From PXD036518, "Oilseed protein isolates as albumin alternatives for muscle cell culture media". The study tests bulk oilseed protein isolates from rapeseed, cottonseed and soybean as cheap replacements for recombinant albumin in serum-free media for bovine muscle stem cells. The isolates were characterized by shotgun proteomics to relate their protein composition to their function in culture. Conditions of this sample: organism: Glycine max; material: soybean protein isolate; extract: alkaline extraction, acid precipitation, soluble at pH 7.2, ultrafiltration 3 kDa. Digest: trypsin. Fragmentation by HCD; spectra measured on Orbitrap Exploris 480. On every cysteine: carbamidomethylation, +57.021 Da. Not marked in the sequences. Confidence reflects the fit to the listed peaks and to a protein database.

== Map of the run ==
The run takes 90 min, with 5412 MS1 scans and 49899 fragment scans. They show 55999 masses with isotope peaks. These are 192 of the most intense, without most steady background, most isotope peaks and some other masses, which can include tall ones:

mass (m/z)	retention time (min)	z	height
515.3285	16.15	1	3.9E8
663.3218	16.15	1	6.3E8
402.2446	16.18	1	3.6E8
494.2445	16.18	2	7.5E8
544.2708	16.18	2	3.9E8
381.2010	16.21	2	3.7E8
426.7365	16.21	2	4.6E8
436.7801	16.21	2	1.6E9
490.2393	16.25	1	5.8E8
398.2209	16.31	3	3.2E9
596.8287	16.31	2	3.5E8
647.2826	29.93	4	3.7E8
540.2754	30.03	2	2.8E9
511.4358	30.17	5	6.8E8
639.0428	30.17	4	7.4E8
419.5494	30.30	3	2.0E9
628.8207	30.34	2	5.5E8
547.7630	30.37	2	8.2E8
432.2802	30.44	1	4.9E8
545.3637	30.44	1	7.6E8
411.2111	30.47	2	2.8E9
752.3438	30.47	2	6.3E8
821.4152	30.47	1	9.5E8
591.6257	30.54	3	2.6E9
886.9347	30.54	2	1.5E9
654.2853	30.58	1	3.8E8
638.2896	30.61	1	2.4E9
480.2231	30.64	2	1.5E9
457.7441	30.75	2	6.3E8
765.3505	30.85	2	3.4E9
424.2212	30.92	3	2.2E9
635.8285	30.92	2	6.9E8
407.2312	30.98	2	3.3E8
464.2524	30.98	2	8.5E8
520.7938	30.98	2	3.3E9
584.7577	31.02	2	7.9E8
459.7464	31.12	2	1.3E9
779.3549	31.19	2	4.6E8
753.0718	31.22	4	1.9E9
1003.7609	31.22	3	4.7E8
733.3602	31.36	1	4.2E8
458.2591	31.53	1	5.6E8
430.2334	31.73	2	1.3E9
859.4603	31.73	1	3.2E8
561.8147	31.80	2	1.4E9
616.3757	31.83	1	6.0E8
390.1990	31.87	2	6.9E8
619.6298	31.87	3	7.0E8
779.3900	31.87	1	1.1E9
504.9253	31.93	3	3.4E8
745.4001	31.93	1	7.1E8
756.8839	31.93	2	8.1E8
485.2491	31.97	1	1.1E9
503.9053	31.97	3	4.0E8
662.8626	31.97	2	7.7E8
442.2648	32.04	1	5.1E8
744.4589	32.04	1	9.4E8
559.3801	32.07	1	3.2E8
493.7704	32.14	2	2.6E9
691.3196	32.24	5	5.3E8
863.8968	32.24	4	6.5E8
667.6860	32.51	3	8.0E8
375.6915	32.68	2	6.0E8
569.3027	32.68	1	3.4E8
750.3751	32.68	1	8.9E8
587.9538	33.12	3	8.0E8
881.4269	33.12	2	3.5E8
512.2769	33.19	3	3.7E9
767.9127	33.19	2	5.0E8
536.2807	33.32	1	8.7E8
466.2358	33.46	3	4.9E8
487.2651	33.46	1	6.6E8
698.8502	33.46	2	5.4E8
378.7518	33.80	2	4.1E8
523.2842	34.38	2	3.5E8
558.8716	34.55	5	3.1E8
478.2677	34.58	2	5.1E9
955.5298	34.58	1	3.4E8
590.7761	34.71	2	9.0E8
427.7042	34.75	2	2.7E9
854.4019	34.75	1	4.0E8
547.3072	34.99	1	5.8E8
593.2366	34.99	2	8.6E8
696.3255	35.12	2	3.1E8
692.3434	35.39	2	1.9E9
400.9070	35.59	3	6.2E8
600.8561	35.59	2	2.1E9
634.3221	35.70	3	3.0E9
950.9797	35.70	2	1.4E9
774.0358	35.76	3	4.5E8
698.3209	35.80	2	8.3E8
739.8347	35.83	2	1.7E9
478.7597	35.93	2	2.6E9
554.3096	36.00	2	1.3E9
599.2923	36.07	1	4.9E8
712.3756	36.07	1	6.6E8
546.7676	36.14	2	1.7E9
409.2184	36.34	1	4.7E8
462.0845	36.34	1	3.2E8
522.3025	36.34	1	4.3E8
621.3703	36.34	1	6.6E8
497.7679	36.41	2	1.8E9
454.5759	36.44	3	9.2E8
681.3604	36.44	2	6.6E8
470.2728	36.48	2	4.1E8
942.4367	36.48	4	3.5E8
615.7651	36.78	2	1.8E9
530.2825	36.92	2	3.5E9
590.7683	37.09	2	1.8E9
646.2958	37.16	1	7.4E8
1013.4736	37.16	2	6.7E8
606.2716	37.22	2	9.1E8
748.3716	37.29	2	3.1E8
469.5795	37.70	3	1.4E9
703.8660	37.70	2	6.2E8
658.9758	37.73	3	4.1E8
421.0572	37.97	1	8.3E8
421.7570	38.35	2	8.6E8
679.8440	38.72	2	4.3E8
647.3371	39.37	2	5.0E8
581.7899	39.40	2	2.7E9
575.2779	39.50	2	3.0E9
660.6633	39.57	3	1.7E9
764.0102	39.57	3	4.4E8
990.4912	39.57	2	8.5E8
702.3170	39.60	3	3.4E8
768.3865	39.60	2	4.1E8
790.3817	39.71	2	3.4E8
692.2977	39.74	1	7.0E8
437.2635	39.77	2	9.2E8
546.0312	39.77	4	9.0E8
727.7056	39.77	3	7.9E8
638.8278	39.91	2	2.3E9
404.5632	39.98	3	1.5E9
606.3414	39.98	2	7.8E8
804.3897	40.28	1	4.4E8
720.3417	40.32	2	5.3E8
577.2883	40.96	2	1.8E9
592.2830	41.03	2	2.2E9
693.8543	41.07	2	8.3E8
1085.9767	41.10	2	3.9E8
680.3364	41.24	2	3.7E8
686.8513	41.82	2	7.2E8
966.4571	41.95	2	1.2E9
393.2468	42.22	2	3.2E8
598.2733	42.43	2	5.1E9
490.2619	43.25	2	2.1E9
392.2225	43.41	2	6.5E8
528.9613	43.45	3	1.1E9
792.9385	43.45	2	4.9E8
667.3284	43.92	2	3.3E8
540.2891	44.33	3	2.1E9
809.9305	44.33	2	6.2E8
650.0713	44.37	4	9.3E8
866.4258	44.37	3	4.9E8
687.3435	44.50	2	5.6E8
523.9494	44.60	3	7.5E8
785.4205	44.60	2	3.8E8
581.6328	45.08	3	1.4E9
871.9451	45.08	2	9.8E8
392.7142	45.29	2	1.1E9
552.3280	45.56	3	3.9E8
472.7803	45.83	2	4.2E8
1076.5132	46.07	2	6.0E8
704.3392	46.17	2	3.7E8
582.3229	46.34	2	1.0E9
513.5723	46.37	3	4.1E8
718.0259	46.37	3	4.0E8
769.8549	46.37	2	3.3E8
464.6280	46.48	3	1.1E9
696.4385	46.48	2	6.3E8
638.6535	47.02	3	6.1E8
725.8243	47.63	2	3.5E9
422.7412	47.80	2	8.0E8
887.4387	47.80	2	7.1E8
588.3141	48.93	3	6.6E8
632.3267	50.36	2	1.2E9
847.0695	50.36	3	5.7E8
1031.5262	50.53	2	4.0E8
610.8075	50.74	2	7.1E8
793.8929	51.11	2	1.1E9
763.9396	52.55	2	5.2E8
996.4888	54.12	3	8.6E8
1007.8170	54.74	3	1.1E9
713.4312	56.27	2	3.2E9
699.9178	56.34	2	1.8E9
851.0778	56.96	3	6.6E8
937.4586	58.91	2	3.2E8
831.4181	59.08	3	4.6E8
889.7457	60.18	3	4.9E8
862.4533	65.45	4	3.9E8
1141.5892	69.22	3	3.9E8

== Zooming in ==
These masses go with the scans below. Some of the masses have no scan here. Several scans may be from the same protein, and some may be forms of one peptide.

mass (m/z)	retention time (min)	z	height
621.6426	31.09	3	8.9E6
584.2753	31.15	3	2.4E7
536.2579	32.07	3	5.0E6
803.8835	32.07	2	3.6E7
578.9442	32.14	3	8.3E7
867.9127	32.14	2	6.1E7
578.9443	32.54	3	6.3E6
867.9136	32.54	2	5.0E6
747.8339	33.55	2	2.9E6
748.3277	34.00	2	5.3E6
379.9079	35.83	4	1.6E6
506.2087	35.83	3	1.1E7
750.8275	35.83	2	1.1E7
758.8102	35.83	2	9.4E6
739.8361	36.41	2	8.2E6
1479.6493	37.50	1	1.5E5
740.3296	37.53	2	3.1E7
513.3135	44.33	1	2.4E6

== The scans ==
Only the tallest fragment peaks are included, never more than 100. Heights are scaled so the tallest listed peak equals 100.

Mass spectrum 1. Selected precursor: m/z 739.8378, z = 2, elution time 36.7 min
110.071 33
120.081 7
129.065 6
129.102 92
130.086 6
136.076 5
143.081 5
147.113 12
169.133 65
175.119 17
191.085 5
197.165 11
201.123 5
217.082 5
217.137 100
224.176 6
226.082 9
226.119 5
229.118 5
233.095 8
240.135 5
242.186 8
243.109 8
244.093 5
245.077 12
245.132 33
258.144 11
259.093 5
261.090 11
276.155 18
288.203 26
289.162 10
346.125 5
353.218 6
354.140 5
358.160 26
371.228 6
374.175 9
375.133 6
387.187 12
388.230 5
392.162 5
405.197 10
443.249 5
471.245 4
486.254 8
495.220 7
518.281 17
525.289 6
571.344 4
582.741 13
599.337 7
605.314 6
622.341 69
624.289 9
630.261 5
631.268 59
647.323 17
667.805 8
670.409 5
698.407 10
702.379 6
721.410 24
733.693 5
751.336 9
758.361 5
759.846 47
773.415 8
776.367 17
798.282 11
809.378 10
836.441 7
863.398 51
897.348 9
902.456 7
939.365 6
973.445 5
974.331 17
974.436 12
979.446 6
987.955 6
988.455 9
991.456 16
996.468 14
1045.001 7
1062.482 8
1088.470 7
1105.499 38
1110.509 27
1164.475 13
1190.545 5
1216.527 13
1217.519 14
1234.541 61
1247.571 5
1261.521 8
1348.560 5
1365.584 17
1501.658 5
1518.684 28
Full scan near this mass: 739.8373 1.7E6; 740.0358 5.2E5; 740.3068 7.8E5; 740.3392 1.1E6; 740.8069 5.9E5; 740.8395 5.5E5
Identified fragments: y1 +K at 147.11 | y2 +E at 276.16 | y3 +E at 405.20 | y4 +L at 518.28 | y5 +E at 647.32 | y6 +E at 776.37 | y7 +S at 863.40 | y8 +Q at 991.46 | y9 +N at 1105.50 | y10 +E at 1234.54 | y11 +M at 1365.58 | b2 +IM at 245.13 | b3 +E at 374.18 | y1-H2O at 129.10 | y1-NH3 at 130.09 | y2-H2O at 258.14 | y3-H2O at 387.19 | y6-H2O at 758.36 | y8-H2O at 973.45 | y8-NH3 at 974.44 | y9-NH3 at 1088.47 | y10-H2O at 1216.53 | y10-NH3 at 1217.52 | y11-NH3 at 1348.56 | a2 at 217.14 | int(SEE) at 346.13 | int(MEN) at 375.13
Ranked matches:
1) IMENQSEELEEK (99%)

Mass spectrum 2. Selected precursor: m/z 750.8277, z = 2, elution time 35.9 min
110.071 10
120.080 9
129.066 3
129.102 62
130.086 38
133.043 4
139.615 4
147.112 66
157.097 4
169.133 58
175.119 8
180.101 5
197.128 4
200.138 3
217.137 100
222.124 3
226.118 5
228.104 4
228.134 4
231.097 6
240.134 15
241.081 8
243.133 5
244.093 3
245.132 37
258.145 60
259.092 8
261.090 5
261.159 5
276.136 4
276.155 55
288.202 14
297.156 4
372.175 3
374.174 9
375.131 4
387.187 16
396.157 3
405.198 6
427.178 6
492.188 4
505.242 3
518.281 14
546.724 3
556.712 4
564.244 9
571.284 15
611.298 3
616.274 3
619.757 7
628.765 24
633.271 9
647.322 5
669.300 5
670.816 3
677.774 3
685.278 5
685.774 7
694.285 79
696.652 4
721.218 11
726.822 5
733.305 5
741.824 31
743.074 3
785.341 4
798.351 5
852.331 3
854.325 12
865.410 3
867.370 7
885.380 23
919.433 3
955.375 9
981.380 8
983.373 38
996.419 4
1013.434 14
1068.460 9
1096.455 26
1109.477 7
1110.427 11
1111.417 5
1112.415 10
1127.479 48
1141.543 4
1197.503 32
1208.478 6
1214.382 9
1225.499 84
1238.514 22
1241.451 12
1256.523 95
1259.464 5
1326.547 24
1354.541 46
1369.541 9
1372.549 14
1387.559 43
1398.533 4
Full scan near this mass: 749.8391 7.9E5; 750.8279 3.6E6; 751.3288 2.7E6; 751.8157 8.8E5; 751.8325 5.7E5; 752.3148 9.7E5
Relative to scan 1, the neutral mass is about 21.98 Da heavier. The peaks in common include that scan's b2, b3, y1, y2, y3, y4 and y5. Shifted by that mass: scan 1's y6 to 798.35, y7 to 885.38, y8 to 1013.43, y9 to 1127.48, y10 to 1256.52.
Identified fragments: y1 +K at 147.11 | y2 +E at 276.16 | y3 +E at 405.20 | y4 +L at 518.28 | y5 +E at 647.32 | y6 +E[Cation:Na] at 798.35 | y7 +S at 885.38 | y8 +Q at 1013.43 | y9 +N at 1127.48 | y9^2 at 564.24 | y10 +E at 1256.52 | y10^2 at 628.77 | y11 +M at 1387.56 | y11^2 at 694.29 | b2 +IM at 245.13 | b3 +E at 374.17 | b5 +NQ at 616.27 | b7 +SE[Cation:Na] at 854.33 | b8 +E at 983.37 | b9 +L at 1096.46 | b10 +E at 1225.50 | b11 +E at 1354.54 | y1-H2O at 129.10 | y1-NH3 at 130.09 | y2-H2O at 258.15 | y3-H2O at 387.19 | y7-H2O at 867.37 | y8-NH3 at 996.42 | y9-H2O at 1109.48 | y10-H2O at 1238.51 | y10-H2O^2 at 619.76 | y11-H2O at 1369.54 | y11-H2O^2 at 685.28 | y11-NH3^2 at 685.77 | b10-NH3 at 1208.48 | a2 at 217.14 | a8 at 955.38 | a9 at 1068.46 | a10 at 1197.50 | a11 at 1326.55 | prec-H2O^2 at 741.82 | int(EE-CO) at 231.10 | int(EE-H2O) at 241.08 | int(EL) at 243.13 | int(EN) at 244.09 | int(EE) at 259.09 | int(ME) at 261.09 | int(ELE) at 372.18 | int(MEN) at 375.13
Ranked matches:
1) IMENQSEELEEK with a sodium ion in place of a proton (+21.982 Da) (unlocalised) (90%)

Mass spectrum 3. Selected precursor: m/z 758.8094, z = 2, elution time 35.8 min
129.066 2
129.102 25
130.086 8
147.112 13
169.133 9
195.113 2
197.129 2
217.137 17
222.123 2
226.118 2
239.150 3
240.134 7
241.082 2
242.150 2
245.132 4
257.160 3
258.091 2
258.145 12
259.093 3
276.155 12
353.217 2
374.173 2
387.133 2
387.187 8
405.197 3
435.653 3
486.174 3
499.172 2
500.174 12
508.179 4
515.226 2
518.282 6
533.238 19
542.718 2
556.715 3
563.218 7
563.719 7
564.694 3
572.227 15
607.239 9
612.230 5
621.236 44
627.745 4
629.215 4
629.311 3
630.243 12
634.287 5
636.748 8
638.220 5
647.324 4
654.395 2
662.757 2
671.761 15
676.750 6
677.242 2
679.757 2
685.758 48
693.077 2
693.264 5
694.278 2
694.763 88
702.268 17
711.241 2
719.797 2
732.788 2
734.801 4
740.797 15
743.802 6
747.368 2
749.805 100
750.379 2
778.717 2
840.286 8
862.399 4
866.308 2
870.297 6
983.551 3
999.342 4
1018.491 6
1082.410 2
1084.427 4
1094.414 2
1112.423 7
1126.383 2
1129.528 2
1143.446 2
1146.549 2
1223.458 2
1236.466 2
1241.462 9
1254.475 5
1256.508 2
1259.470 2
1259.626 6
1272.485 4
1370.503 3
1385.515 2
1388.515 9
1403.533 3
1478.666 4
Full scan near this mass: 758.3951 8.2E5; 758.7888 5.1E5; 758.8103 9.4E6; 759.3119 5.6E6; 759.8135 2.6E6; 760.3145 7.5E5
Relative to scan 1, this peptide measures about 37.94 Da heavier. The peaks in common include scan 1's b2, b3, y1, y2, y3, y4 and y5. Moved by the same mass: scan 1's y9 to 1143.45, y10 to 1272.49, y11 to 1403.53.
Identified fragments: y1 +K at 147.11 | y2 +E at 276.16 | y3 +E at 405.20 | y4 +L at 518.28 | y5 +E at 647.32 | y9 at 1143.45 | y9^2 at 572.23 | y10 +E at 1272.49 | y10^2 at 636.75 | y11 +M at 1403.53 | y11^2 at 702.27 | b2 +IM at 245.13 | b3 +E at 374.17 | b7 at 870.30 | b8 +E at 999.34 | b9 +L at 1112.42 | b10 +E at 1241.46 | b11 +E at 1370.50 | y1-H2O at 129.10 | y1-NH3 at 130.09 | y2-H2O at 258.15 | y3-H2O at 387.19 | y5-H2O at 629.31 | y9-H2O^2 at 563.22 | y9-NH3^2 at 563.72 | y10-H2O at 1254.48 | y10-H2O^2 at 627.75 | y11-H2O at 1385.52 | y11-H2O^2 at 693.26 | b9-H2O at 1094.41 | b10-H2O at 1223.46 | a2 at 217.14 | a9 at 1084.43 | prec-H2O^2 at 749.81
Ranked matches:
1) IMENQSEELEEK plus a calcium ion in place of two protons (+37.947 Da), site not determined (90%)

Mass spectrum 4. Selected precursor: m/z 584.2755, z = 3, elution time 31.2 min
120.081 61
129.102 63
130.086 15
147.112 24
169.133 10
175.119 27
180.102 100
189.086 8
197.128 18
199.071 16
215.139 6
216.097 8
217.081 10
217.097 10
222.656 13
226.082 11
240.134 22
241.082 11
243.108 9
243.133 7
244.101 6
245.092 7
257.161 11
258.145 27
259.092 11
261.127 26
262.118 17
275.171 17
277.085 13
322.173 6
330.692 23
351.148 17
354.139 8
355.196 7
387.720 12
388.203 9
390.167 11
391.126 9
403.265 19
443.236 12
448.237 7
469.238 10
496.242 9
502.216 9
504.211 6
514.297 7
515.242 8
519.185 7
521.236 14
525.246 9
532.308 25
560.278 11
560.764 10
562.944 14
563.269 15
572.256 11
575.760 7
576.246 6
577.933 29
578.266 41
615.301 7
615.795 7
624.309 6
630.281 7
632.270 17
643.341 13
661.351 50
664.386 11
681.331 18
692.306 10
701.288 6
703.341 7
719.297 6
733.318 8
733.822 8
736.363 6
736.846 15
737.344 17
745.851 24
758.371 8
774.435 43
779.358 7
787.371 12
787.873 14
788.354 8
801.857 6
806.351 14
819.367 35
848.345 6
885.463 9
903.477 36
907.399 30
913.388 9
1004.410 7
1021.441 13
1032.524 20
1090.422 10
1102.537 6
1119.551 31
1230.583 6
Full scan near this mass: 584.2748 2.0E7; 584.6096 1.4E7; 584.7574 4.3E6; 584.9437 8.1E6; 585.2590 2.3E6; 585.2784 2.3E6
Identified fragments: y1 +K at 147.11 | y2 +Q at 275.17 | y3 +K at 403.27 | y4 +E at 532.31 | y5 +E at 661.35 | y6 +L at 774.44 | y6^2 at 387.72 | y7 +E at 903.48 | y8 +E at 1032.52 | y9 +S at 1119.55 | y9^2 at 560.28 | y10^2 +Q at 624.31 | y11^2 +N at 681.33 | y12^2 +E at 745.85 | y13^2 +M[Oxidation] at 819.37 | b2 +IM[Oxidation] at 261.13 | b3 +E at 390.17 | b4 +N at 504.21 | b5 +Q at 632.27 | b6 +S at 719.30 | b7 +E at 848.35 | y1-H2O at 129.10 | y1-NH3 at 130.09 | y2-H2O at 257.16 | y2-NH3 at 258.15 | y4-H2O at 514.30 | y5-H2O at 643.34 | y5-H2O^2 at 322.17 | y7-H2O at 885.46 | y7-H2O^2 at 443.24 | y10-NH3 at 1230.58 | y10-H2O^2 at 615.30 | y10-NH3^2 at 615.80 | y12-H2O^2 at 736.85 | y12-NH3^2 at 737.34 | y13-CH4SO^2 at 787.37 | b2-CH4SO at 197.13 | b6-H2O at 701.29 | b8-CH4SO at 913.39 | prec-CH4SO^3 at 562.94 | prec-H2O^3 at 578.27 | int(SE-CO) at 189.09 | int(SE-H2O) at 199.07 | int(EL-CO) at 215.14 | int(QS) at 216.10 | int(SE) at 217.08 | int(EE-H2O) at 241.08 | int(NQ) at 243.11 | int(EL) at 243.13 | int(EE) at 259.09 | int(M[Oxidation]E) at 277.09 | int(M[Oxidation]EN) at 391.13 | int(EEKQ) at 515.24 | int(M[Oxidation]ENQ) at 519.19 | y13-CH4SO^2+i at 787.87
Ranked matches:
1) IM[Oxidation]ENQSEELEEKQK (99%)

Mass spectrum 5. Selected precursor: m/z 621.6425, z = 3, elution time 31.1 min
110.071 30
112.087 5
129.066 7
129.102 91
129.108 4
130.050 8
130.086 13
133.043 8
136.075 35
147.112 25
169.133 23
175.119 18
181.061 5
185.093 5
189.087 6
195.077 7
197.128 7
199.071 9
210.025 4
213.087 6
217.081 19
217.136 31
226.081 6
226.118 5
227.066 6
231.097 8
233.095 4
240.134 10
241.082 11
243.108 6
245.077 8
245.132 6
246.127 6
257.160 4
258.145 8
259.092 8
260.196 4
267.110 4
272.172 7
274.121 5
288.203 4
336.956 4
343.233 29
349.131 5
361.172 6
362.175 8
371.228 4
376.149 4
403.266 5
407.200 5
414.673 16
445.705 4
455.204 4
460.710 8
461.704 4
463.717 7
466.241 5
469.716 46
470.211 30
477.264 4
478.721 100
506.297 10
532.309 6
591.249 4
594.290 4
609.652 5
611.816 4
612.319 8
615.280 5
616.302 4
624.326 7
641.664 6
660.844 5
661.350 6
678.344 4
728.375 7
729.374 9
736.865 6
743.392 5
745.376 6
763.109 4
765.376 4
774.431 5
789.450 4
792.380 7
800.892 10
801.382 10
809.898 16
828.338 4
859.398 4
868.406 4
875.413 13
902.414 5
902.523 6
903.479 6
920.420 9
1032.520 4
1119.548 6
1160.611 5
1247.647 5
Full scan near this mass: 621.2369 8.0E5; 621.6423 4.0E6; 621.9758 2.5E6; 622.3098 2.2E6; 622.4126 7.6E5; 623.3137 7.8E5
Compared with scan 1, the neutral mass is about 384.24 Da heavier. The peaks in common include that scan's b2 and y1. Shifted by that mass: scan 1's y3 to 789.45 (y6 here), y4 to 902.52 (y7 here), y6 to 1160.61 (y9 here), y7 to 1247.65 (y10 here).
Identified fragments: y1 +K at 147.11 | y3 +QK at 403.27 | y6 +EEK at 789.45 | y7 +L at 902.52 | y9 +EE at 1160.61 | y10 +S at 1247.65 | y10^2 at 624.33 | y12^2 +NQ at 745.38 | y13^2 +E at 809.90 | y14^2 +M at 875.41 | b2 +IM at 245.13 | y1-H2O at 129.10 | y1-NH3 at 130.09 | y12-NH3^2 at 736.87 | y13-H2O^2 at 800.89 | y13-NH3^2 at 801.38 | b4-H2O at 470.21 | a2 at 217.14
Ranked matches:
1) IMENQSEELEEKQKK (99%)

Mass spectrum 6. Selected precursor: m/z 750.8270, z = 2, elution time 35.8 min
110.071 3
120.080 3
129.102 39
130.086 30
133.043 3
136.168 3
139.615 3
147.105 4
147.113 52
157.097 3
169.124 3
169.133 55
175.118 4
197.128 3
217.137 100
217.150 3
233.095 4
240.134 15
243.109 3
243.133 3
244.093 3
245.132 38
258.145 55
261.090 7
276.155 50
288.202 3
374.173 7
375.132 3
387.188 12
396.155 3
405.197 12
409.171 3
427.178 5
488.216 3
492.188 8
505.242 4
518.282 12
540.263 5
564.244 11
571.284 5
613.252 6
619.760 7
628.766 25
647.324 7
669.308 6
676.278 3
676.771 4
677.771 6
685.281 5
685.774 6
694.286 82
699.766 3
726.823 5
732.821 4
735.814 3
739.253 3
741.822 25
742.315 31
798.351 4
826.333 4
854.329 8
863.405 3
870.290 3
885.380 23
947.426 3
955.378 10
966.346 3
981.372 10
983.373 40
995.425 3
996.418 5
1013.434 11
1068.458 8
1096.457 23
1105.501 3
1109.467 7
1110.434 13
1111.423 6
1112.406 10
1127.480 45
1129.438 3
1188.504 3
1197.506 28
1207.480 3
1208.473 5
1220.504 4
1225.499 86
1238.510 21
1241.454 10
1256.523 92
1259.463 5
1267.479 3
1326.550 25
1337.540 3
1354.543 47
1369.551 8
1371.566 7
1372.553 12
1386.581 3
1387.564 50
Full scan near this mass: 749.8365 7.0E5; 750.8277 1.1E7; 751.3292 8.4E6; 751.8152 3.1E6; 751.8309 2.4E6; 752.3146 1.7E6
Same precursor as scan 2 and at about the same time. Shared peaks include scan 2's y7, y8, y9, y9^2, y10, y10^2, y11 and y11^2.
Identified fragments: y1 +K at 147.11 | y2 +E at 276.16 | y3 +E at 405.20 | y4 +L at 518.28 | y5 +E at 647.32 | y6 +E[Cation:Na] at 798.35 | y7 +S at 885.38 | y8 +Q at 1013.43 | y9 +N at 1127.48 | y9^2 at 564.24 | y10 +E at 1256.52 | y10^2 at 628.77 | y11 +M at 1387.56 | y11^2 at 694.29 | b2 +IM at 245.13 | b3 +E at 374.17 | b4 +N at 488.22 | b7 +QSE[Cation:Na] at 854.33 | b8 +E at 983.37 | b9 +L at 1096.46 | b10 +E at 1225.50 | b11 +E at 1354.54 | y1-H2O at 129.10 | y1-NH3 at 130.09 | y2-H2O at 258.15 | y3-H2O at 387.19 | y8-H2O at 995.43 | y8-NH3 at 996.42 | y9-H2O at 1109.47 | y10-H2O at 1238.51 | y10-H2O^2 at 619.76 | y11-H2O at 1369.55 | y11-H2O^2 at 685.28 | y11-NH3^2 at 685.77 | b8-NH3 at 966.35 | b10-H2O at 1207.48 | b10-NH3 at 1208.47 | a2 at 217.14 | a7 at 826.33 | a8 at 955.38 | a9 at 1068.46 | a10 at 1197.51 | a11 at 1326.55 | prec-H2O^2 at 741.82 | prec-NH3^2 at 742.32 | int(ME-CO) at 233.10 | int(NQ) at 243.11 | int(EL) at 243.13 | int(EN) at 244.09 | int(ME) at 261.09 | int(MEN) at 375.13
Ranked matches:
1) IMENQSEELEEK, carrying a sodium ion in place of a proton (+21.982 Da) at an undetermined site (90%)

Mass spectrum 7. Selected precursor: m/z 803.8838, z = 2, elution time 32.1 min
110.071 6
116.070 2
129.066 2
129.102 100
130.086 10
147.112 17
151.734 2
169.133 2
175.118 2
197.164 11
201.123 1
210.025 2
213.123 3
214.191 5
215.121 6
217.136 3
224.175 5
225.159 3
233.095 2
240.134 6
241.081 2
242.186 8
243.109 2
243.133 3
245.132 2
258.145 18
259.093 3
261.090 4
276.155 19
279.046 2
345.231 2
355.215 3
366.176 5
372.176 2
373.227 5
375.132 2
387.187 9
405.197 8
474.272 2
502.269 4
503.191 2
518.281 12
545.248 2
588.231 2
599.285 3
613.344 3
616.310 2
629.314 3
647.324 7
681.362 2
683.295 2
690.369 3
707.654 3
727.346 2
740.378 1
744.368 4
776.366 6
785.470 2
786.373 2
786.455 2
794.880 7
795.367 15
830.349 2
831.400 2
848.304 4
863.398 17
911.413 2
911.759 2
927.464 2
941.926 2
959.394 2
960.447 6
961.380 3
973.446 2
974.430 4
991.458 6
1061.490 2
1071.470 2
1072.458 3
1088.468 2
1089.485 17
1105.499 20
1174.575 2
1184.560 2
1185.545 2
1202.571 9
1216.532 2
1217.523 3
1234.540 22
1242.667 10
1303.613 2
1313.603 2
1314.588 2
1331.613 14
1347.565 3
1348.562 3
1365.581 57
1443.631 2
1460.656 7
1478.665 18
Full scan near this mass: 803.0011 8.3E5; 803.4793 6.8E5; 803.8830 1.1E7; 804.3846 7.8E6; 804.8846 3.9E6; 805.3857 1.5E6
Against scan 1, this peptide measures about 128.09 Da heavier. Recurring here: scan 1's y4, y5, y6, y7, y8, y9, y10 and y11. Shifted by that mass: that scan's b2 to 373.23 (b3 here), b3 to 502.27 (b4 here).
Identified fragments: y1 +K at 147.11 | y2 +E at 276.16 | y3 +E at 405.20 | y4 +L at 518.28 | y5 +E at 647.32 | y6 +E at 776.37 | y7 +S at 863.40 | y8 +Q at 991.46 | y9 +N at 1105.50 | y10 +E at 1234.54 | y11 +M at 1365.58 | y11^2 at 683.30 | y12 +I at 1478.67 | b2 +KI at 242.19 | b3 +M at 373.23 | b4 +E at 502.27 | b5 +N at 616.31 | b6 +Q at 744.37 | b7 +S at 831.40 | b8 +E at 960.45 | b9 +E at 1089.49 | b9^2 at 545.25 | b10 +L at 1202.57 | b11 +E at 1331.61 | b12 +E at 1460.66 | y1-H2O at 129.10 | y1-NH3 at 130.09 | y2-H2O at 258.15 | y3-H2O at 387.19 | y5-H2O at 629.31 | y8-H2O at 973.45 | y8-NH3 at 974.43 | y9-NH3 at 1088.47 | y10-H2O at 1216.53 | y10-NH3 at 1217.52 | y11-H2O at 1347.57 | y11-NH3 at 1348.56 | b2-H2O at 224.18 | b2-NH3 at 225.16 | b3-H2O at 355.22 | b5-NH3 at 599.29 | b6-NH3 at 727.35 | b9-H2O at 1071.47 | b9-NH3 at 1072.46 | b10-H2O at 1184.56 | b10-NH3 at 1185.55 | b11-H2O at 1313.60 | b11-NH3 at 1314.59 | b12-NH3 at 1443.63 | a2 at 214.19 | a3 at 345.23 | a4 at 474.27 | a9 at 1061.49 | a10 at 1174.58 | a11 at 1303.61 | prec-H2O^2 at 794.88 | prec-NH3^2 at 795.37 | int(IM-CO) at 217.14 | int(ME-CO) at 233.10 | int(EE-H2O) at 241.08 | int(NQ) at 243.11 | int(EL) at 243.13 | int(IM) at 245.13 | int(EE) at 259.09 | int(ME) at 261.09 | int(EEL) at 372.18 | int(MEN) at 375.13 | int(MENQ) at 503.19
Ranked matches:
1) KIMENQSEELEEK (99%)

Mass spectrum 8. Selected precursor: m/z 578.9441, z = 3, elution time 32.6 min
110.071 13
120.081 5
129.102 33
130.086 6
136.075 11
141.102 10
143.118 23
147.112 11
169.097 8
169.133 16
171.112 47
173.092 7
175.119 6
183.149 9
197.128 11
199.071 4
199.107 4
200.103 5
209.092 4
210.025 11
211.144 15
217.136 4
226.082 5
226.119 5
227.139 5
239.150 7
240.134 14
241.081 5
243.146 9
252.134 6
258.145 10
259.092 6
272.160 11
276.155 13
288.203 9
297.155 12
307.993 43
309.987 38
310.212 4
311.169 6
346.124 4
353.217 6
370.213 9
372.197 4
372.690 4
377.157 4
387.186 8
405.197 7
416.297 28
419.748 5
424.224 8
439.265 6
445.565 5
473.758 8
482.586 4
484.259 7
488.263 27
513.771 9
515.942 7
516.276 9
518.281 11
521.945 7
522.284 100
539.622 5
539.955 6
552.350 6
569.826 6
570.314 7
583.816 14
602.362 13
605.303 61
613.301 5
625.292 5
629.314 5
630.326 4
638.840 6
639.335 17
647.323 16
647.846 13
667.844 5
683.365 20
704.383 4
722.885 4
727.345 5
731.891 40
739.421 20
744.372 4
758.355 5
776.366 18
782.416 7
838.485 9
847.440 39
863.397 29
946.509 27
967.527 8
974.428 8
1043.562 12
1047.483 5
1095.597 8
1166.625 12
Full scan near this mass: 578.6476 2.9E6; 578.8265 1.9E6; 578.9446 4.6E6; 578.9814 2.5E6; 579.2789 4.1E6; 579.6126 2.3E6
Against scan 7, the neutral mass is about 128.06 Da heavier. The peaks in common include that scan's y1, y2, y3, y4, y5, y6 and y7. Moved by the same mass: that scan's b4 to 630.33 (b5 here), b5 to 744.37 (b6 here).
Identified fragments: y1 +K at 147.11 | y2 +E at 276.16 | y3 +E at 405.20 | y4 +L at 518.28 | y5 +E at 647.32 | y6 +E at 776.37 | y7 +S at 863.40 | b5 at 630.33 | b6 +N at 744.37 | b6^2 at 372.69 | y1-H2O at 129.10 | y1-NH3 at 130.09 | y2-H2O at 258.15 | y3-H2O at 387.19 | y5-H2O at 629.31 | y6-H2O at 758.36 | y8-NH3 at 974.43 | b2-H2O at 239.15 | b2-NH3 at 240.13 | b2-H2O^2 at 120.08 | b3-NH3 at 353.22 | b4-NH3 at 484.26 | b5-NH3 at 613.30 | b6-NH3 at 727.35
Ranked matches:
1) QKIMENQSEELEEK (99%)

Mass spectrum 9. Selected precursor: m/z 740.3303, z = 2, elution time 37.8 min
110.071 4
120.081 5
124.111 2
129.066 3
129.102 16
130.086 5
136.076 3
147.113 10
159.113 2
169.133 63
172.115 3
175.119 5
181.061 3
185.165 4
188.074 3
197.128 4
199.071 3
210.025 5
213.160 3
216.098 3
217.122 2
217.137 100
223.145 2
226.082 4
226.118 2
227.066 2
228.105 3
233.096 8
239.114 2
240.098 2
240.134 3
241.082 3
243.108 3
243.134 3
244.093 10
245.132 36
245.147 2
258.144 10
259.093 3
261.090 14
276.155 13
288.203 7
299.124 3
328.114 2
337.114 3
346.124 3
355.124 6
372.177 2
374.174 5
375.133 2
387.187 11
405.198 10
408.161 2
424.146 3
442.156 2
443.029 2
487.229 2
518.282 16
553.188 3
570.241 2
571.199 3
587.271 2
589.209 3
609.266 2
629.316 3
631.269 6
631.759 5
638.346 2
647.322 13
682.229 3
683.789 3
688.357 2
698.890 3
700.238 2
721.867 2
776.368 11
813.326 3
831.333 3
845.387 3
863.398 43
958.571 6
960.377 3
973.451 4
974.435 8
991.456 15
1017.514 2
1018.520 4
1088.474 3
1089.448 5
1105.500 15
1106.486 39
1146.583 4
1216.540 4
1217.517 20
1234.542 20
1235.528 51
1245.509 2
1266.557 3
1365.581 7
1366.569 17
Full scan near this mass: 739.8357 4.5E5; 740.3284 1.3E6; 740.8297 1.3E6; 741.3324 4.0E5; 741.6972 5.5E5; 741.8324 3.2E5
Against scan 1, this peptide measures about 0.98 Da heavier. Recurring here: that scan's y1, y2, y3, y4, y5, y6, y7 and y8. Shifted by that mass: scan 1's y9 to 1106.49, y10 to 1235.53, y11 to 1366.57.
Identified fragments: y1 +K at 147.11 | y2 +E at 276.16 | y3 +E at 405.20 | y4 +L at 518.28 | y5 +E at 647.32 | y6 +E at 776.37 | y7 +S at 863.40 | y8 +Q at 991.46 | y9 +N[Deamidated] at 1106.49 | y10 +E at 1235.53 | y11 +M at 1366.57 | y11^2 at 683.79 | b2 +IM at 245.13 | b3 +E at 374.17 | y1-H2O at 129.10 | y1-NH3 at 130.09 | y2-H2O at 258.14 | y3-H2O at 387.19 | y5-H2O at 629.32 | y7-H2O at 845.39 | y8-H2O at 973.45 | y8-NH3 at 974.44 | y8-H2O^2 at 487.23 | y9-H2O at 1088.47 | y9-NH3 at 1089.45 | y10-H2O at 1217.52 | y10-H2O^2 at 609.27 | a2 at 217.14 | int(QS) at 216.10 | int(ME-CO) at 233.10 | int(EE-H2O) at 241.08 | int(EL) at 243.13 | int(N[Deamidated]Q) at 244.09 | int(EE) at 259.09 | int(ME) at 261.09 | int(SEE-H2O) at 328.11 | int(SEE) at 346.12 | int(EEL) at 372.18
Ranked matches:
1) IMEN[Deamidated]QSEELEEK (99%)

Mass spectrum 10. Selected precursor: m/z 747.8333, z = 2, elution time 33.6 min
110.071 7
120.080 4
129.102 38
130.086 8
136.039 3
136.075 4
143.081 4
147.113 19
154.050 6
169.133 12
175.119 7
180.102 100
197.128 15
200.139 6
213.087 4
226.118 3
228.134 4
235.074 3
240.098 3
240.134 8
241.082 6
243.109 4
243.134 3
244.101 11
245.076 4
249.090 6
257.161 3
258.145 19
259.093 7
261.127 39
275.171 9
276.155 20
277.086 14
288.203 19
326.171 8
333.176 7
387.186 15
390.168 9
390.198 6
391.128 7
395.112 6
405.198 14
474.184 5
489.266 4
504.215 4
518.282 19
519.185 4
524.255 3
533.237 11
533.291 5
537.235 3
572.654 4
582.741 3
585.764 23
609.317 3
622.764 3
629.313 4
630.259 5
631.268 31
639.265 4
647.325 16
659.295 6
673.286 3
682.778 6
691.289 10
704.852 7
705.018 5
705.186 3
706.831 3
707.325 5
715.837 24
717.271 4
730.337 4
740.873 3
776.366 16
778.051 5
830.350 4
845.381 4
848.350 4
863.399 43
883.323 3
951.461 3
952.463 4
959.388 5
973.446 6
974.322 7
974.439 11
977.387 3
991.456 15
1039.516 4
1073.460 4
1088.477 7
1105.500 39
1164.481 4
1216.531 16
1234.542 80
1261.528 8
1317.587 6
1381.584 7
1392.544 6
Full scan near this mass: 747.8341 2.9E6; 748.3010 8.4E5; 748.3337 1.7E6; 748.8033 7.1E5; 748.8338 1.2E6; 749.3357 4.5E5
Compared with scan 1, the neutral mass is about 15.99 Da heavier. Shared peaks include that scan's y3, y4, y5, y6, y7, y8, y9 and y10. Shifted by that mass: scan 1's b2 to 261.13, b3 to 390.17, y11 to 1381.58.
Identified fragments: y1 +K at 147.11 | y2 +E at 276.16 | y3 +E at 405.20 | y4 +L at 518.28 | y5 +E at 647.33 | y6 +E at 776.37 | y7 +S at 863.40 | y8 +Q at 991.46 | y9 +N at 1105.50 | y10 +E at 1234.54 | y11 +M[Oxidation] at 1381.58 | y11^2 at 691.29 | b2 +IM[Oxidation] at 261.13 | b3 +E at 390.17 | b4 +N at 504.22 | b7 +QSE at 848.35 | b8 +E at 977.39 | y1-H2O at 129.10 | y1-NH3 at 130.09 | y2-H2O at 258.15 | y3-H2O at 387.19 | y5-H2O at 629.31 | y7-H2O at 845.38 | y8-H2O at 973.45 | y8-NH3 at 974.44 | y9-NH3 at 1088.48 | y10-H2O at 1216.53 | y11-CH4SO at 1317.59 | y11-CH4SO^2 at 659.30 | y11-NH3^2 at 682.78 | b2-CH4SO at 197.13 | b3-CH4SO at 326.17 | prec-CH4SO^2 at 715.84 | int(EE-H2O) at 241.08 | int(NQ) at 243.11 | int(EL) at 243.13 | int(M[Oxidation]E-CO) at 249.09 | int(EE) at 259.09 | int(M[Oxidation]E) at 277.09 | int(M[Oxidation]EN) at 391.13 | int(QSEE) at 474.18 | int(M[Oxidation]ENQ) at 519.19
Ranked matches:
1) IM[Oxidation]ENQSEELEEK (99%)

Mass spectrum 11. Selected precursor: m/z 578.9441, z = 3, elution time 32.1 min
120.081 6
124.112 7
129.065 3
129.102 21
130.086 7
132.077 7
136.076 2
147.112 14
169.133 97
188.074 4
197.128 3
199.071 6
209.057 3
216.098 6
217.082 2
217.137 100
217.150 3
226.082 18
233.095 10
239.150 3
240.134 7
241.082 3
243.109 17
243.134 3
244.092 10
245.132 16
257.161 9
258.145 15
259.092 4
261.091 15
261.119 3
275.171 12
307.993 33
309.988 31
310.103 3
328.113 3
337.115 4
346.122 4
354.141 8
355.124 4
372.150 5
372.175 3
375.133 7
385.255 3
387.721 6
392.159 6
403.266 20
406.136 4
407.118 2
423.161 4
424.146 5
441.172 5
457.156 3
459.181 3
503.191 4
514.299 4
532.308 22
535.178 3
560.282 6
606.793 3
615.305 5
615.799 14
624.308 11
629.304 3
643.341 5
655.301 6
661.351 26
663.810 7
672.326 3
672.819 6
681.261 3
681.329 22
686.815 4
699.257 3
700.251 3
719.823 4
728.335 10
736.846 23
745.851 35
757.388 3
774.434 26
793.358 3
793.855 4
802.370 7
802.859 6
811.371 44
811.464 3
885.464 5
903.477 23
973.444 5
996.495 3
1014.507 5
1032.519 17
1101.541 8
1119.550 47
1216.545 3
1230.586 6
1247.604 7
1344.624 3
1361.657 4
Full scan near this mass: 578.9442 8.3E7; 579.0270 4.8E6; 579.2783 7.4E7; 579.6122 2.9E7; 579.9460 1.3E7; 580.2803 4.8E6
Compared with scan 4, this peptide measures about 15.99 Da lighter. Shared peaks include that scan's y6^2, y7, y8, y9, y9^2, y10^2, y11^2 and y12^2. Moved by the same mass, divided by the ion's charge: that scan's b2 to 245.13, y13^2 to 811.37.
Identified fragments: y1 +K at 147.11 | y2 +Q at 275.17 | y3 +K at 403.27 | y4 +E at 532.31 | y5 +E at 661.35 | y6 +L at 774.43 | y6^2 at 387.72 | y7 +E at 903.48 | y8 +E at 1032.52 | y9 +S at 1119.55 | y9^2 at 560.28 | y10 +Q at 1247.60 | y10^2 at 624.31 | y11 +N at 1361.66 | y11^2 at 681.33 | y12^2 +E at 745.85 | y13^2 +M at 811.37 | b2 +IM at 245.13 | y1-H2O at 129.10 | y1-NH3 at 130.09 | y2-H2O at 257.16 | y2-NH3 at 258.15 | y3-H2O at 385.26 | y4-H2O at 514.30 | y5-H2O at 643.34 | y7-H2O at 885.46 | y8-H2O at 1014.51 | y9-H2O at 1101.54 | y10-NH3 at 1230.59 | y10-H2O^2 at 615.31 | y10-NH3^2 at 615.80 | y11-NH3 at 1344.62 | y11-H2O^2 at 672.33 | y11-NH3^2 at 672.82 | y12-H2O^2 at 736.85 | y13-H2O^2 at 802.37 | y13-NH3^2 at 802.86 | a2 at 217.14 | int(SE-H2O) at 199.07 | int(QS) at 216.10 | int(SE) at 217.08 | int(EN-H2O) at 226.08 | int(ME-CO) at 233.10 | int(EE-H2O) at 241.08 | int(NQ) at 243.11 | int(EL) at 243.13 | int(EN) at 244.09 | int(EE) at 259.09 | int(ME) at 261.09 | int(SEE-H2O) at 328.11 | int(SEE) at 346.12 | int(ENQ-H2O) at 354.14 | int(ENQ) at 372.15 | int(EEL) at 372.18 | int(MEN) at 375.13 | int(ENQS) at 459.18 | int(MENQ) at 503.19
Ranked matches:
1) IMENQSEELEEKQK (99%)

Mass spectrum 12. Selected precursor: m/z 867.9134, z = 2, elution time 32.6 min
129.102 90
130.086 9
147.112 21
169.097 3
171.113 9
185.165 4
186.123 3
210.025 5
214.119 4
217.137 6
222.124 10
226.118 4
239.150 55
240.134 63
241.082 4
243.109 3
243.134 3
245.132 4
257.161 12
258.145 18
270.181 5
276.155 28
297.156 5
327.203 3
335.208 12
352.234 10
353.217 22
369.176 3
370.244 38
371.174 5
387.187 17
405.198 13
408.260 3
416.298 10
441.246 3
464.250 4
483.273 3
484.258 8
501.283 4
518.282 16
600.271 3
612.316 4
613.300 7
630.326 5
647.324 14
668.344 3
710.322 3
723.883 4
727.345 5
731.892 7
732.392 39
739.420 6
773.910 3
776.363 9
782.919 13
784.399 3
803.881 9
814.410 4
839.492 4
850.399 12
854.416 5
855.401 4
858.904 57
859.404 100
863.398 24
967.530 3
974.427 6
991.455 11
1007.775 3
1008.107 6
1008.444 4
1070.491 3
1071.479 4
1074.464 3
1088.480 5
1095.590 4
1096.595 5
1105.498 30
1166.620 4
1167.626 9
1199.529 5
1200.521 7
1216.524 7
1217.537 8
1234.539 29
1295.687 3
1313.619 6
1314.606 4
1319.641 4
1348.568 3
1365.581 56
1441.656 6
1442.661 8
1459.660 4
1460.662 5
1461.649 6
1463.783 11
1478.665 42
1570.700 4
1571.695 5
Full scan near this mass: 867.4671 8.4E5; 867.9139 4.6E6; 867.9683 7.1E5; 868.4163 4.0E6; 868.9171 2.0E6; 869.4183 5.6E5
The same neutral mass as scan 8, in a different charge state and at about the same time. Shared peaks include that scan's b5, y1, y2, y3, y4, y5, y6 and y7.
Identified fragments: y1 +K at 147.11 | y2 +E at 276.16 | y3 +E at 405.20 | y4 +L at 518.28 | y5 +E at 647.32 | y6 +E at 776.36 | y7 +S at 863.40 | y8 +Q at 991.46 | y9 +N at 1105.50 | y10 +E at 1234.54 | y11 +M at 1365.58 | y12 +I at 1478.67 | y13^2 +K at 803.88 | b2 +QK at 257.16 | b3 +I at 370.24 | b4 +M at 501.28 | b5 +E at 630.33 | b10 at 1217.54 | b12 +LE at 1459.66 | y1-H2O at 129.10 | y1-NH3 at 130.09 | y2-H2O at 258.15 | y3-H2O at 387.19 | y8-NH3 at 974.43 | y9-NH3 at 1088.48 | y10-H2O at 1216.52 | y12-H2O at 1460.66 | y12-NH3 at 1461.65 | b2-H2O at 239.15 | b2-NH3 at 240.13 | b3-H2O at 352.23 | b3-NH3 at 353.22 | b4-H2O at 483.27 | b4-NH3 at 484.26 | b5-H2O at 612.32 | b5-NH3 at 613.30 | b6-NH3 at 727.35 | b7-H2O at 854.42 | b7-NH3 at 855.40 | b9-H2O at 1070.49 | b9-NH3 at 1071.48 | b10-H2O at 1199.53 | b10-NH3 at 1200.52 | b10-H2O^2 at 600.27 | b12-H2O at 1441.66 | b13-H2O at 1570.70 | b13-NH3 at 1571.70 | prec-H2O^2 at 858.90 | prec-NH3^2 at 859.40 | int(IM-CO) at 217.14 | int(NQ) at 243.11 | int(EL) at 243.13 | int(IM) at 245.13 | b12-H2O+i at 1442.66
Ranked matches:
1) QKIMENQSEELEEK (99%)

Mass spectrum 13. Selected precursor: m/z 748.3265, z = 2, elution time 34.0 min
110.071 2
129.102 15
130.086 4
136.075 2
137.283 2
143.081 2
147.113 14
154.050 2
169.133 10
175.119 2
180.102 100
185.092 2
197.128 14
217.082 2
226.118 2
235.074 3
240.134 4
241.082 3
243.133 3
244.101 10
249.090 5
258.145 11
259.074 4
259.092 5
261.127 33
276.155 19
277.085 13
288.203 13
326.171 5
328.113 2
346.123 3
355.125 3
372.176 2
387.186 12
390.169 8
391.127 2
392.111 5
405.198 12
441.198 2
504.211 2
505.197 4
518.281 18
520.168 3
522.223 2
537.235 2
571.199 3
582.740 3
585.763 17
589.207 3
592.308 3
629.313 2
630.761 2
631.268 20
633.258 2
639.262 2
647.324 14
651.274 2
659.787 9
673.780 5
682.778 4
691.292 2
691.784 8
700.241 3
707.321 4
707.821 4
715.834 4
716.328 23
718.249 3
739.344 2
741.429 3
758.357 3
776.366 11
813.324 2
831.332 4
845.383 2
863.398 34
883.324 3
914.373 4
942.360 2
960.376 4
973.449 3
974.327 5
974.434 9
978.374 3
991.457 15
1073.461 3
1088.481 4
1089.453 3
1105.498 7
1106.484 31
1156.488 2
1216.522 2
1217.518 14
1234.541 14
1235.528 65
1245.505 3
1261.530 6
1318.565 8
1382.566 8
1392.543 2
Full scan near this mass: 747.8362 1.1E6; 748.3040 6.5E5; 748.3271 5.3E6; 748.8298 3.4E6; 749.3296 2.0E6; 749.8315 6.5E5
Against scan 10, the neutral mass is about 0.99 Da heavier. Shared peaks include that scan's y1, y2, y3, y4, y5, y6, y7 and y8. Moved by the same mass: scan 10's b4 to 505.20, b8 to 978.37, y9 to 1106.48, y10 to 1235.53, y11 to 1382.57.
Identified fragments: y1 +K at 147.11 | y2 +E at 276.16 | y3 +E at 405.20 | y4 +L at 518.28 | y5 +E at 647.32 | y6 +E at 776.37 | y7 +S at 863.40 | y8 +Q at 991.46 | y9 +N[Deamidated] at 1106.48 | y10 +E at 1235.53 | y11 +M[Oxidation] at 1382.57 | y11^2 at 691.78 | b2 +IM[Oxidation] at 261.13 | b3 +E at 390.17 | b4 +N[Deamidated] at 505.20 | b5 +Q at 633.26 | b8 +SEE at 978.37 | y1-H2O at 129.10 | y1-NH3 at 130.09 | y2-H2O at 258.15 | y3-H2O at 387.19 | y5-H2O at 629.31 | y6-H2O at 758.36 | y7-H2O at 845.38 | y8-H2O at 973.45 | y8-NH3 at 974.43 | y9-H2O at 1088.48 | y9-NH3 at 1089.45 | y10-H2O at 1217.52 | y11-CH4SO at 1318.57 | y11-CH4SO^2 at 659.79 | y11-H2O^2 at 682.78 | b2-CH4SO at 197.13 | b3-CH4SO at 326.17 | b4-CH4SO at 441.20 | b8-CH4SO at 914.37 | prec-CH4SO^2 at 716.33 | int(SE) at 217.08 | int(EE-H2O) at 241.08 | int(EL) at 243.13 | int(M[Oxidation]E-CO) at 249.09 | int(M[Oxidation]E-H2O) at 259.07 | int(EE) at 259.09 | int(M[Oxidation]E) at 277.09 | int(SEE-H2O) at 328.11 | int(SEE) at 346.12 | int(EEL) at 372.18 | int(M[Oxidation]EN[Deamidated]) at 392.11 | int(M[Oxidation]EN[Deamidated]Q) at 520.17
Ranked matches:
1) IM[Oxidation]EN[Deamidated]QSEELEEK (99%)

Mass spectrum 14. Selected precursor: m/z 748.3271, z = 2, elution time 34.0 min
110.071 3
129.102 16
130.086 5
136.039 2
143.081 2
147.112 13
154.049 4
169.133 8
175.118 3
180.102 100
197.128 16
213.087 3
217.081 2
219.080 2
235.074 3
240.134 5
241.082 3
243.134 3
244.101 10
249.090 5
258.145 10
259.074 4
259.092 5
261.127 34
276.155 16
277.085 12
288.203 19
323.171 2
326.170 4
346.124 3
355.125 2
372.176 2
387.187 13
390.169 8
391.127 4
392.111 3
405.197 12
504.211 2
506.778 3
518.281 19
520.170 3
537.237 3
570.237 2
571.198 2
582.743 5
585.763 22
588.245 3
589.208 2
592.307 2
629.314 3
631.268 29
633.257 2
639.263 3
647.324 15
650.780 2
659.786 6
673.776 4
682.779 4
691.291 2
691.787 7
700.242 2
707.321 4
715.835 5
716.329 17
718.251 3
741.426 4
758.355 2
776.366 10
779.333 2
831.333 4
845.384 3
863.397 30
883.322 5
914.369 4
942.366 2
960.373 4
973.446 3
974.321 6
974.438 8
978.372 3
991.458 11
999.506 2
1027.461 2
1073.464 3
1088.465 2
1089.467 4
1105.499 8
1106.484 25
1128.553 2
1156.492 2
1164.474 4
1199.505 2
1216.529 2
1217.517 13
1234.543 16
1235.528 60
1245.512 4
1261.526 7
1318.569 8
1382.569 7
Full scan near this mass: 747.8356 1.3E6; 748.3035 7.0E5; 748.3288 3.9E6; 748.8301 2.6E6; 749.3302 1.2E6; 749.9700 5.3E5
The same precursor as scan 13 and at about the same time. Recurring here: that scan's y5, y6, y7, y8, y9, y10, y11 and y11^2.
Identified fragments: y1 +K at 147.11 | y2 +E at 276.16 | y3 +E at 405.20 | y4 +L at 518.28 | y5 +E at 647.32 | y6 +E at 776.37 | y7 +S at 863.40 | y8 +Q at 991.46 | y9 +N[Deamidated] at 1106.48 | y10 +E at 1235.53 | y11 +M[Oxidation] at 1382.57 | y11^2 at 691.79 | b2 +IM[Oxidation] at 261.13 | b3 +E at 390.17 | b5 +N[Deamidated]Q at 633.26 | b8 +SEE at 978.37 | y1-H2O at 129.10 | y1-NH3 at 130.09 | y2-H2O at 258.15 | y3-H2O at 387.19 | y5-H2O at 629.31 | y6-H2O at 758.36 | y7-H2O at 845.38 | y8-H2O at 973.45 | y8-NH3 at 974.44 | y9-H2O at 1088.47 | y9-NH3 at 1089.47 | y10-H2O at 1217.52 | y11-CH4SO at 1318.57 | y11-CH4SO^2 at 659.79 | y11-H2O^2 at 682.78 | b2-CH4SO at 197.13 | b3-CH4SO at 326.17 | b8-CH4SO at 914.37 | b9-CH4SO at 1027.46 | b10-CH4SO at 1156.49 | prec-CH4SO^2 at 716.33 | int(SE) at 217.08 | int(EE-H2O) at 241.08 | int(EL) at 243.13 | int(M[Oxidation]E-CO) at 249.09 | int(M[Oxidation]E-H2O) at 259.07 | int(EE) at 259.09 | int(M[Oxidation]E) at 277.09 | int(SEE) at 346.12 | int(EEL) at 372.18 | int(M[Oxidation]EN[Deamidated]) at 392.11 | int(M[Oxidation]EN[Deamidated]Q) at 520.17
Ranked matches:
1) IM[Oxidation]EN[Deamidated]QSEELEEK (98%)

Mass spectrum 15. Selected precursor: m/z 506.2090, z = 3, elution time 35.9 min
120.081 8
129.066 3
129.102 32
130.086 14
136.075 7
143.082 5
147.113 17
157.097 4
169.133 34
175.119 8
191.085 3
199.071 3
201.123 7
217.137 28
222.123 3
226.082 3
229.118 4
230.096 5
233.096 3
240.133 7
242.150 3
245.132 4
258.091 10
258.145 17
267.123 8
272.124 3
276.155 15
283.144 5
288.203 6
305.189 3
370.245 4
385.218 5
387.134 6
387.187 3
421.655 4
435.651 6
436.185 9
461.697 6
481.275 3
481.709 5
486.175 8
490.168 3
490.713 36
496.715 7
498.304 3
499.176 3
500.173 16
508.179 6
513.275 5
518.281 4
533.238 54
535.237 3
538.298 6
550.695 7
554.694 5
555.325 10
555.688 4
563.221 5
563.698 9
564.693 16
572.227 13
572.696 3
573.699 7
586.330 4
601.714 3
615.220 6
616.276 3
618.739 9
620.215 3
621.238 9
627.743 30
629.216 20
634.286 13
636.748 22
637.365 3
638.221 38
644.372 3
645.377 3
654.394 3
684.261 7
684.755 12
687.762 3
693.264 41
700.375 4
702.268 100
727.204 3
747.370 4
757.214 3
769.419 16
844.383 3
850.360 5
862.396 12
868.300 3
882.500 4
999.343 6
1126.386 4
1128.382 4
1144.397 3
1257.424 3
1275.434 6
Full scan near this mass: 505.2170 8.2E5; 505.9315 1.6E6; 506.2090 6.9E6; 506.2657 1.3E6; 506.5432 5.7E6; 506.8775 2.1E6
The same neutral mass as scan 3, in a different charge state and at about the same time. Shared peaks include that scan's b2, b8, y1, y2, y4, y9^2, y10^2 and y11^2.
Identified fragments: y1 +K at 147.11 | y2 +E at 276.16 | y4 +LE at 518.28 | y9^2 at 572.23 | y10^2 +E at 636.75 | y11^2 +M at 702.27 | b2 +IM at 245.13 | b5 +ENQ at 616.28 | b8 +SE[Cation:Ca]E at 999.34 | y1-H2O at 129.10 | y1-NH3 at 130.09 | y2-H2O at 258.15 | y3-H2O at 387.19 | y9-H2O^2 at 563.22 | y10-H2O^2 at 627.74 | y11-H2O^2 at 693.26 | a2 at 217.14
Ranked matches:
1) IMENQSEELEEK plus a calcium ion in place of two protons (+37.947 Da), site not determined (90%)

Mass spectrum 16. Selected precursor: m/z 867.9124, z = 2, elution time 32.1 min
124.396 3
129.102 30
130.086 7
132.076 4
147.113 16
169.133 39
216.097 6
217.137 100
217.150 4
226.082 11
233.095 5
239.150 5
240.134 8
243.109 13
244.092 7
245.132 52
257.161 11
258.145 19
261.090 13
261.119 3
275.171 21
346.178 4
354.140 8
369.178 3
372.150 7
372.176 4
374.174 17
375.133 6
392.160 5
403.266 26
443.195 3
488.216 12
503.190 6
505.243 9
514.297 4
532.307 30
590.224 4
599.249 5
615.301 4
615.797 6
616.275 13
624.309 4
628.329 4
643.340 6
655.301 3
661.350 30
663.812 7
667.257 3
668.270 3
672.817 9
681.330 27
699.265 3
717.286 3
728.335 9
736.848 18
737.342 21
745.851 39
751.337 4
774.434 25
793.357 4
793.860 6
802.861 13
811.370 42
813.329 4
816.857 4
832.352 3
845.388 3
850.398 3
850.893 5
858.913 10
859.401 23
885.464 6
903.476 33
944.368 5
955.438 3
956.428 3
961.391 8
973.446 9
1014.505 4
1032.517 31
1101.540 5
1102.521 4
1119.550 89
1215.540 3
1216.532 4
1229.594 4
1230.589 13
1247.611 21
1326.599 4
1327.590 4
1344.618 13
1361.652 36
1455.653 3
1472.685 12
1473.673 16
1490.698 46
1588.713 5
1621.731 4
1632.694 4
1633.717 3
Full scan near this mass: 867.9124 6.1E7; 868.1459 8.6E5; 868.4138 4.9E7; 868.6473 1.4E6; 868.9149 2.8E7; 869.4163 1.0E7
Same neutral mass as scan 11, at another charge and at about the same time. Recurring here: that scan's y8, y9, y10, y10^2, y11, y11^2, y12^2 and y13^2.
Identified fragments: y1 +K at 147.11 | y2 +Q at 275.17 | y3 +K at 403.27 | y4 +E at 532.31 | y5 +E at 661.35 | y6 +L at 774.43 | y7 +E at 903.48 | y8 +E at 1032.52 | y9 +S at 1119.55 | y10 +Q at 1247.61 | y10^2 at 624.31 | y11 +N at 1361.65 | y11^2 at 681.33 | y12 +E at 1490.70 | y12^2 at 745.85 | y13 +M at 1621.73 | y13^2 at 811.37 | b2 +IM at 245.13 | b3 +E at 374.17 | b4 +N at 488.22 | b5 +Q at 616.28 | b7 +SE at 832.35 | b8 +E at 961.39 | b13 at 1588.71 | y1-H2O at 129.10 | y1-NH3 at 130.09 | y2-H2O at 257.16 | y2-NH3 at 258.15 | y4-H2O at 514.30 | y5-H2O at 643.34 | y7-H2O at 885.46 | y8-H2O at 1014.51 | y9-H2O at 1101.54 | y9-NH3 at 1102.52 | y10-H2O at 1229.59 | y10-NH3 at 1230.59 | y10-H2O^2 at 615.30 | y10-NH3^2 at 615.80 | y11-NH3 at 1344.62 | y11-NH3^2 at 672.82 | y12-H2O at 1472.69 | y12-NH3 at 1473.67 | y12-H2O^2 at 736.85 | y12-NH3^2 at 737.34 | y13-NH3^2 at 802.86 | b5-NH3 at 599.25 | b8-NH3 at 944.37 | a2 at 217.14 | a3 at 346.18 | prec-H2O^2 at 858.91 | prec-NH3^2 at 859.40 | int(QS) at 216.10 | int(EN-H2O) at 226.08 | int(ME-CO) at 233.10 | int(NQ) at 243.11 | int(EN) at 244.09 | int(ME) at 261.09 | int(ENQ-H2O) at 354.14 | int(ENQ) at 372.15 | int(EEL) at 372.18 | int(MEN) at 375.13 | int(MENQ) at 503.19
Ranked matches:
1) IMENQSEELEEKQK (99%)

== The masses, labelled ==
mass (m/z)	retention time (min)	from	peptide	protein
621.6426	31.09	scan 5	IMENQSEELEEKQKK	2S seed storage albumin protein (P19594)
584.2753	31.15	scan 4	IM[Oxidation]ENQSEELEEKQK	2S seed storage albumin protein (P19594)
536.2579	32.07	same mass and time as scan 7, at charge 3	KIMENQSEELEEK	2S seed storage albumin protein (P19594)
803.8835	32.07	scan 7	KIMENQSEELEEK	2S seed storage albumin protein (P19594)
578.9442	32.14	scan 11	IMENQSEELEEKQK	2S seed storage albumin protein (P19594)
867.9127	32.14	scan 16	IMENQSEELEEKQK	2S seed storage albumin protein (P19594)
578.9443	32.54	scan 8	QKIMENQSEELEEK	2S seed storage albumin protein (P19594)
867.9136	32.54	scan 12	QKIMENQSEELEEK	2S seed storage albumin protein (P19594)
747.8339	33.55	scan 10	IM[Oxidation]ENQSEELEEK	2S seed storage albumin protein (P19594)
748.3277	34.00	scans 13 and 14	IM[Oxidation]EN[Deamidated]QSEELEEK	2S seed storage albumin protein (P19594)
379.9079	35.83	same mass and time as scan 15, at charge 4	IMENQSEELEEK with a calcium ion in place of two protons (+37.947 Da) (unlocalised)	2S seed storage albumin protein (P19594)
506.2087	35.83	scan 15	IMENQSEELEEK, carrying a calcium ion in place of two protons (+37.947 Da) at an undetermined site	2S seed storage albumin protein (P19594)
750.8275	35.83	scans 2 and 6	IMENQSEELEEK plus a sodium ion in place of a proton (+21.982 Da), site not determined	2S seed storage albumin protein (P19594)
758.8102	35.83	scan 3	IMENQSEELEEK with a calcium ion in place of two protons (+37.947 Da); the site is not settled	2S seed storage albumin protein (P19594)
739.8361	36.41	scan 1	IMENQSEELEEK	2S seed storage albumin protein (P19594)
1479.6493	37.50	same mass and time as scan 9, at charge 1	IMEN[Deamidated]QSEELEEK	2S seed storage albumin protein (P19594)
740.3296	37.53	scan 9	IMEN[Deamidated]QSEELEEK	2S seed storage albumin protein (P19594)
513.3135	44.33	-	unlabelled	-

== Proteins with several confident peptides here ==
- Scans 1, 2, 3, 4, 5, 6, 7, 8, 9, 10, 11, 12, 13, 14, 15 and 16: 5 peptides of 2S seed storage albumin protein (P19594). These scans cover residues 115-131 of its 158 residues.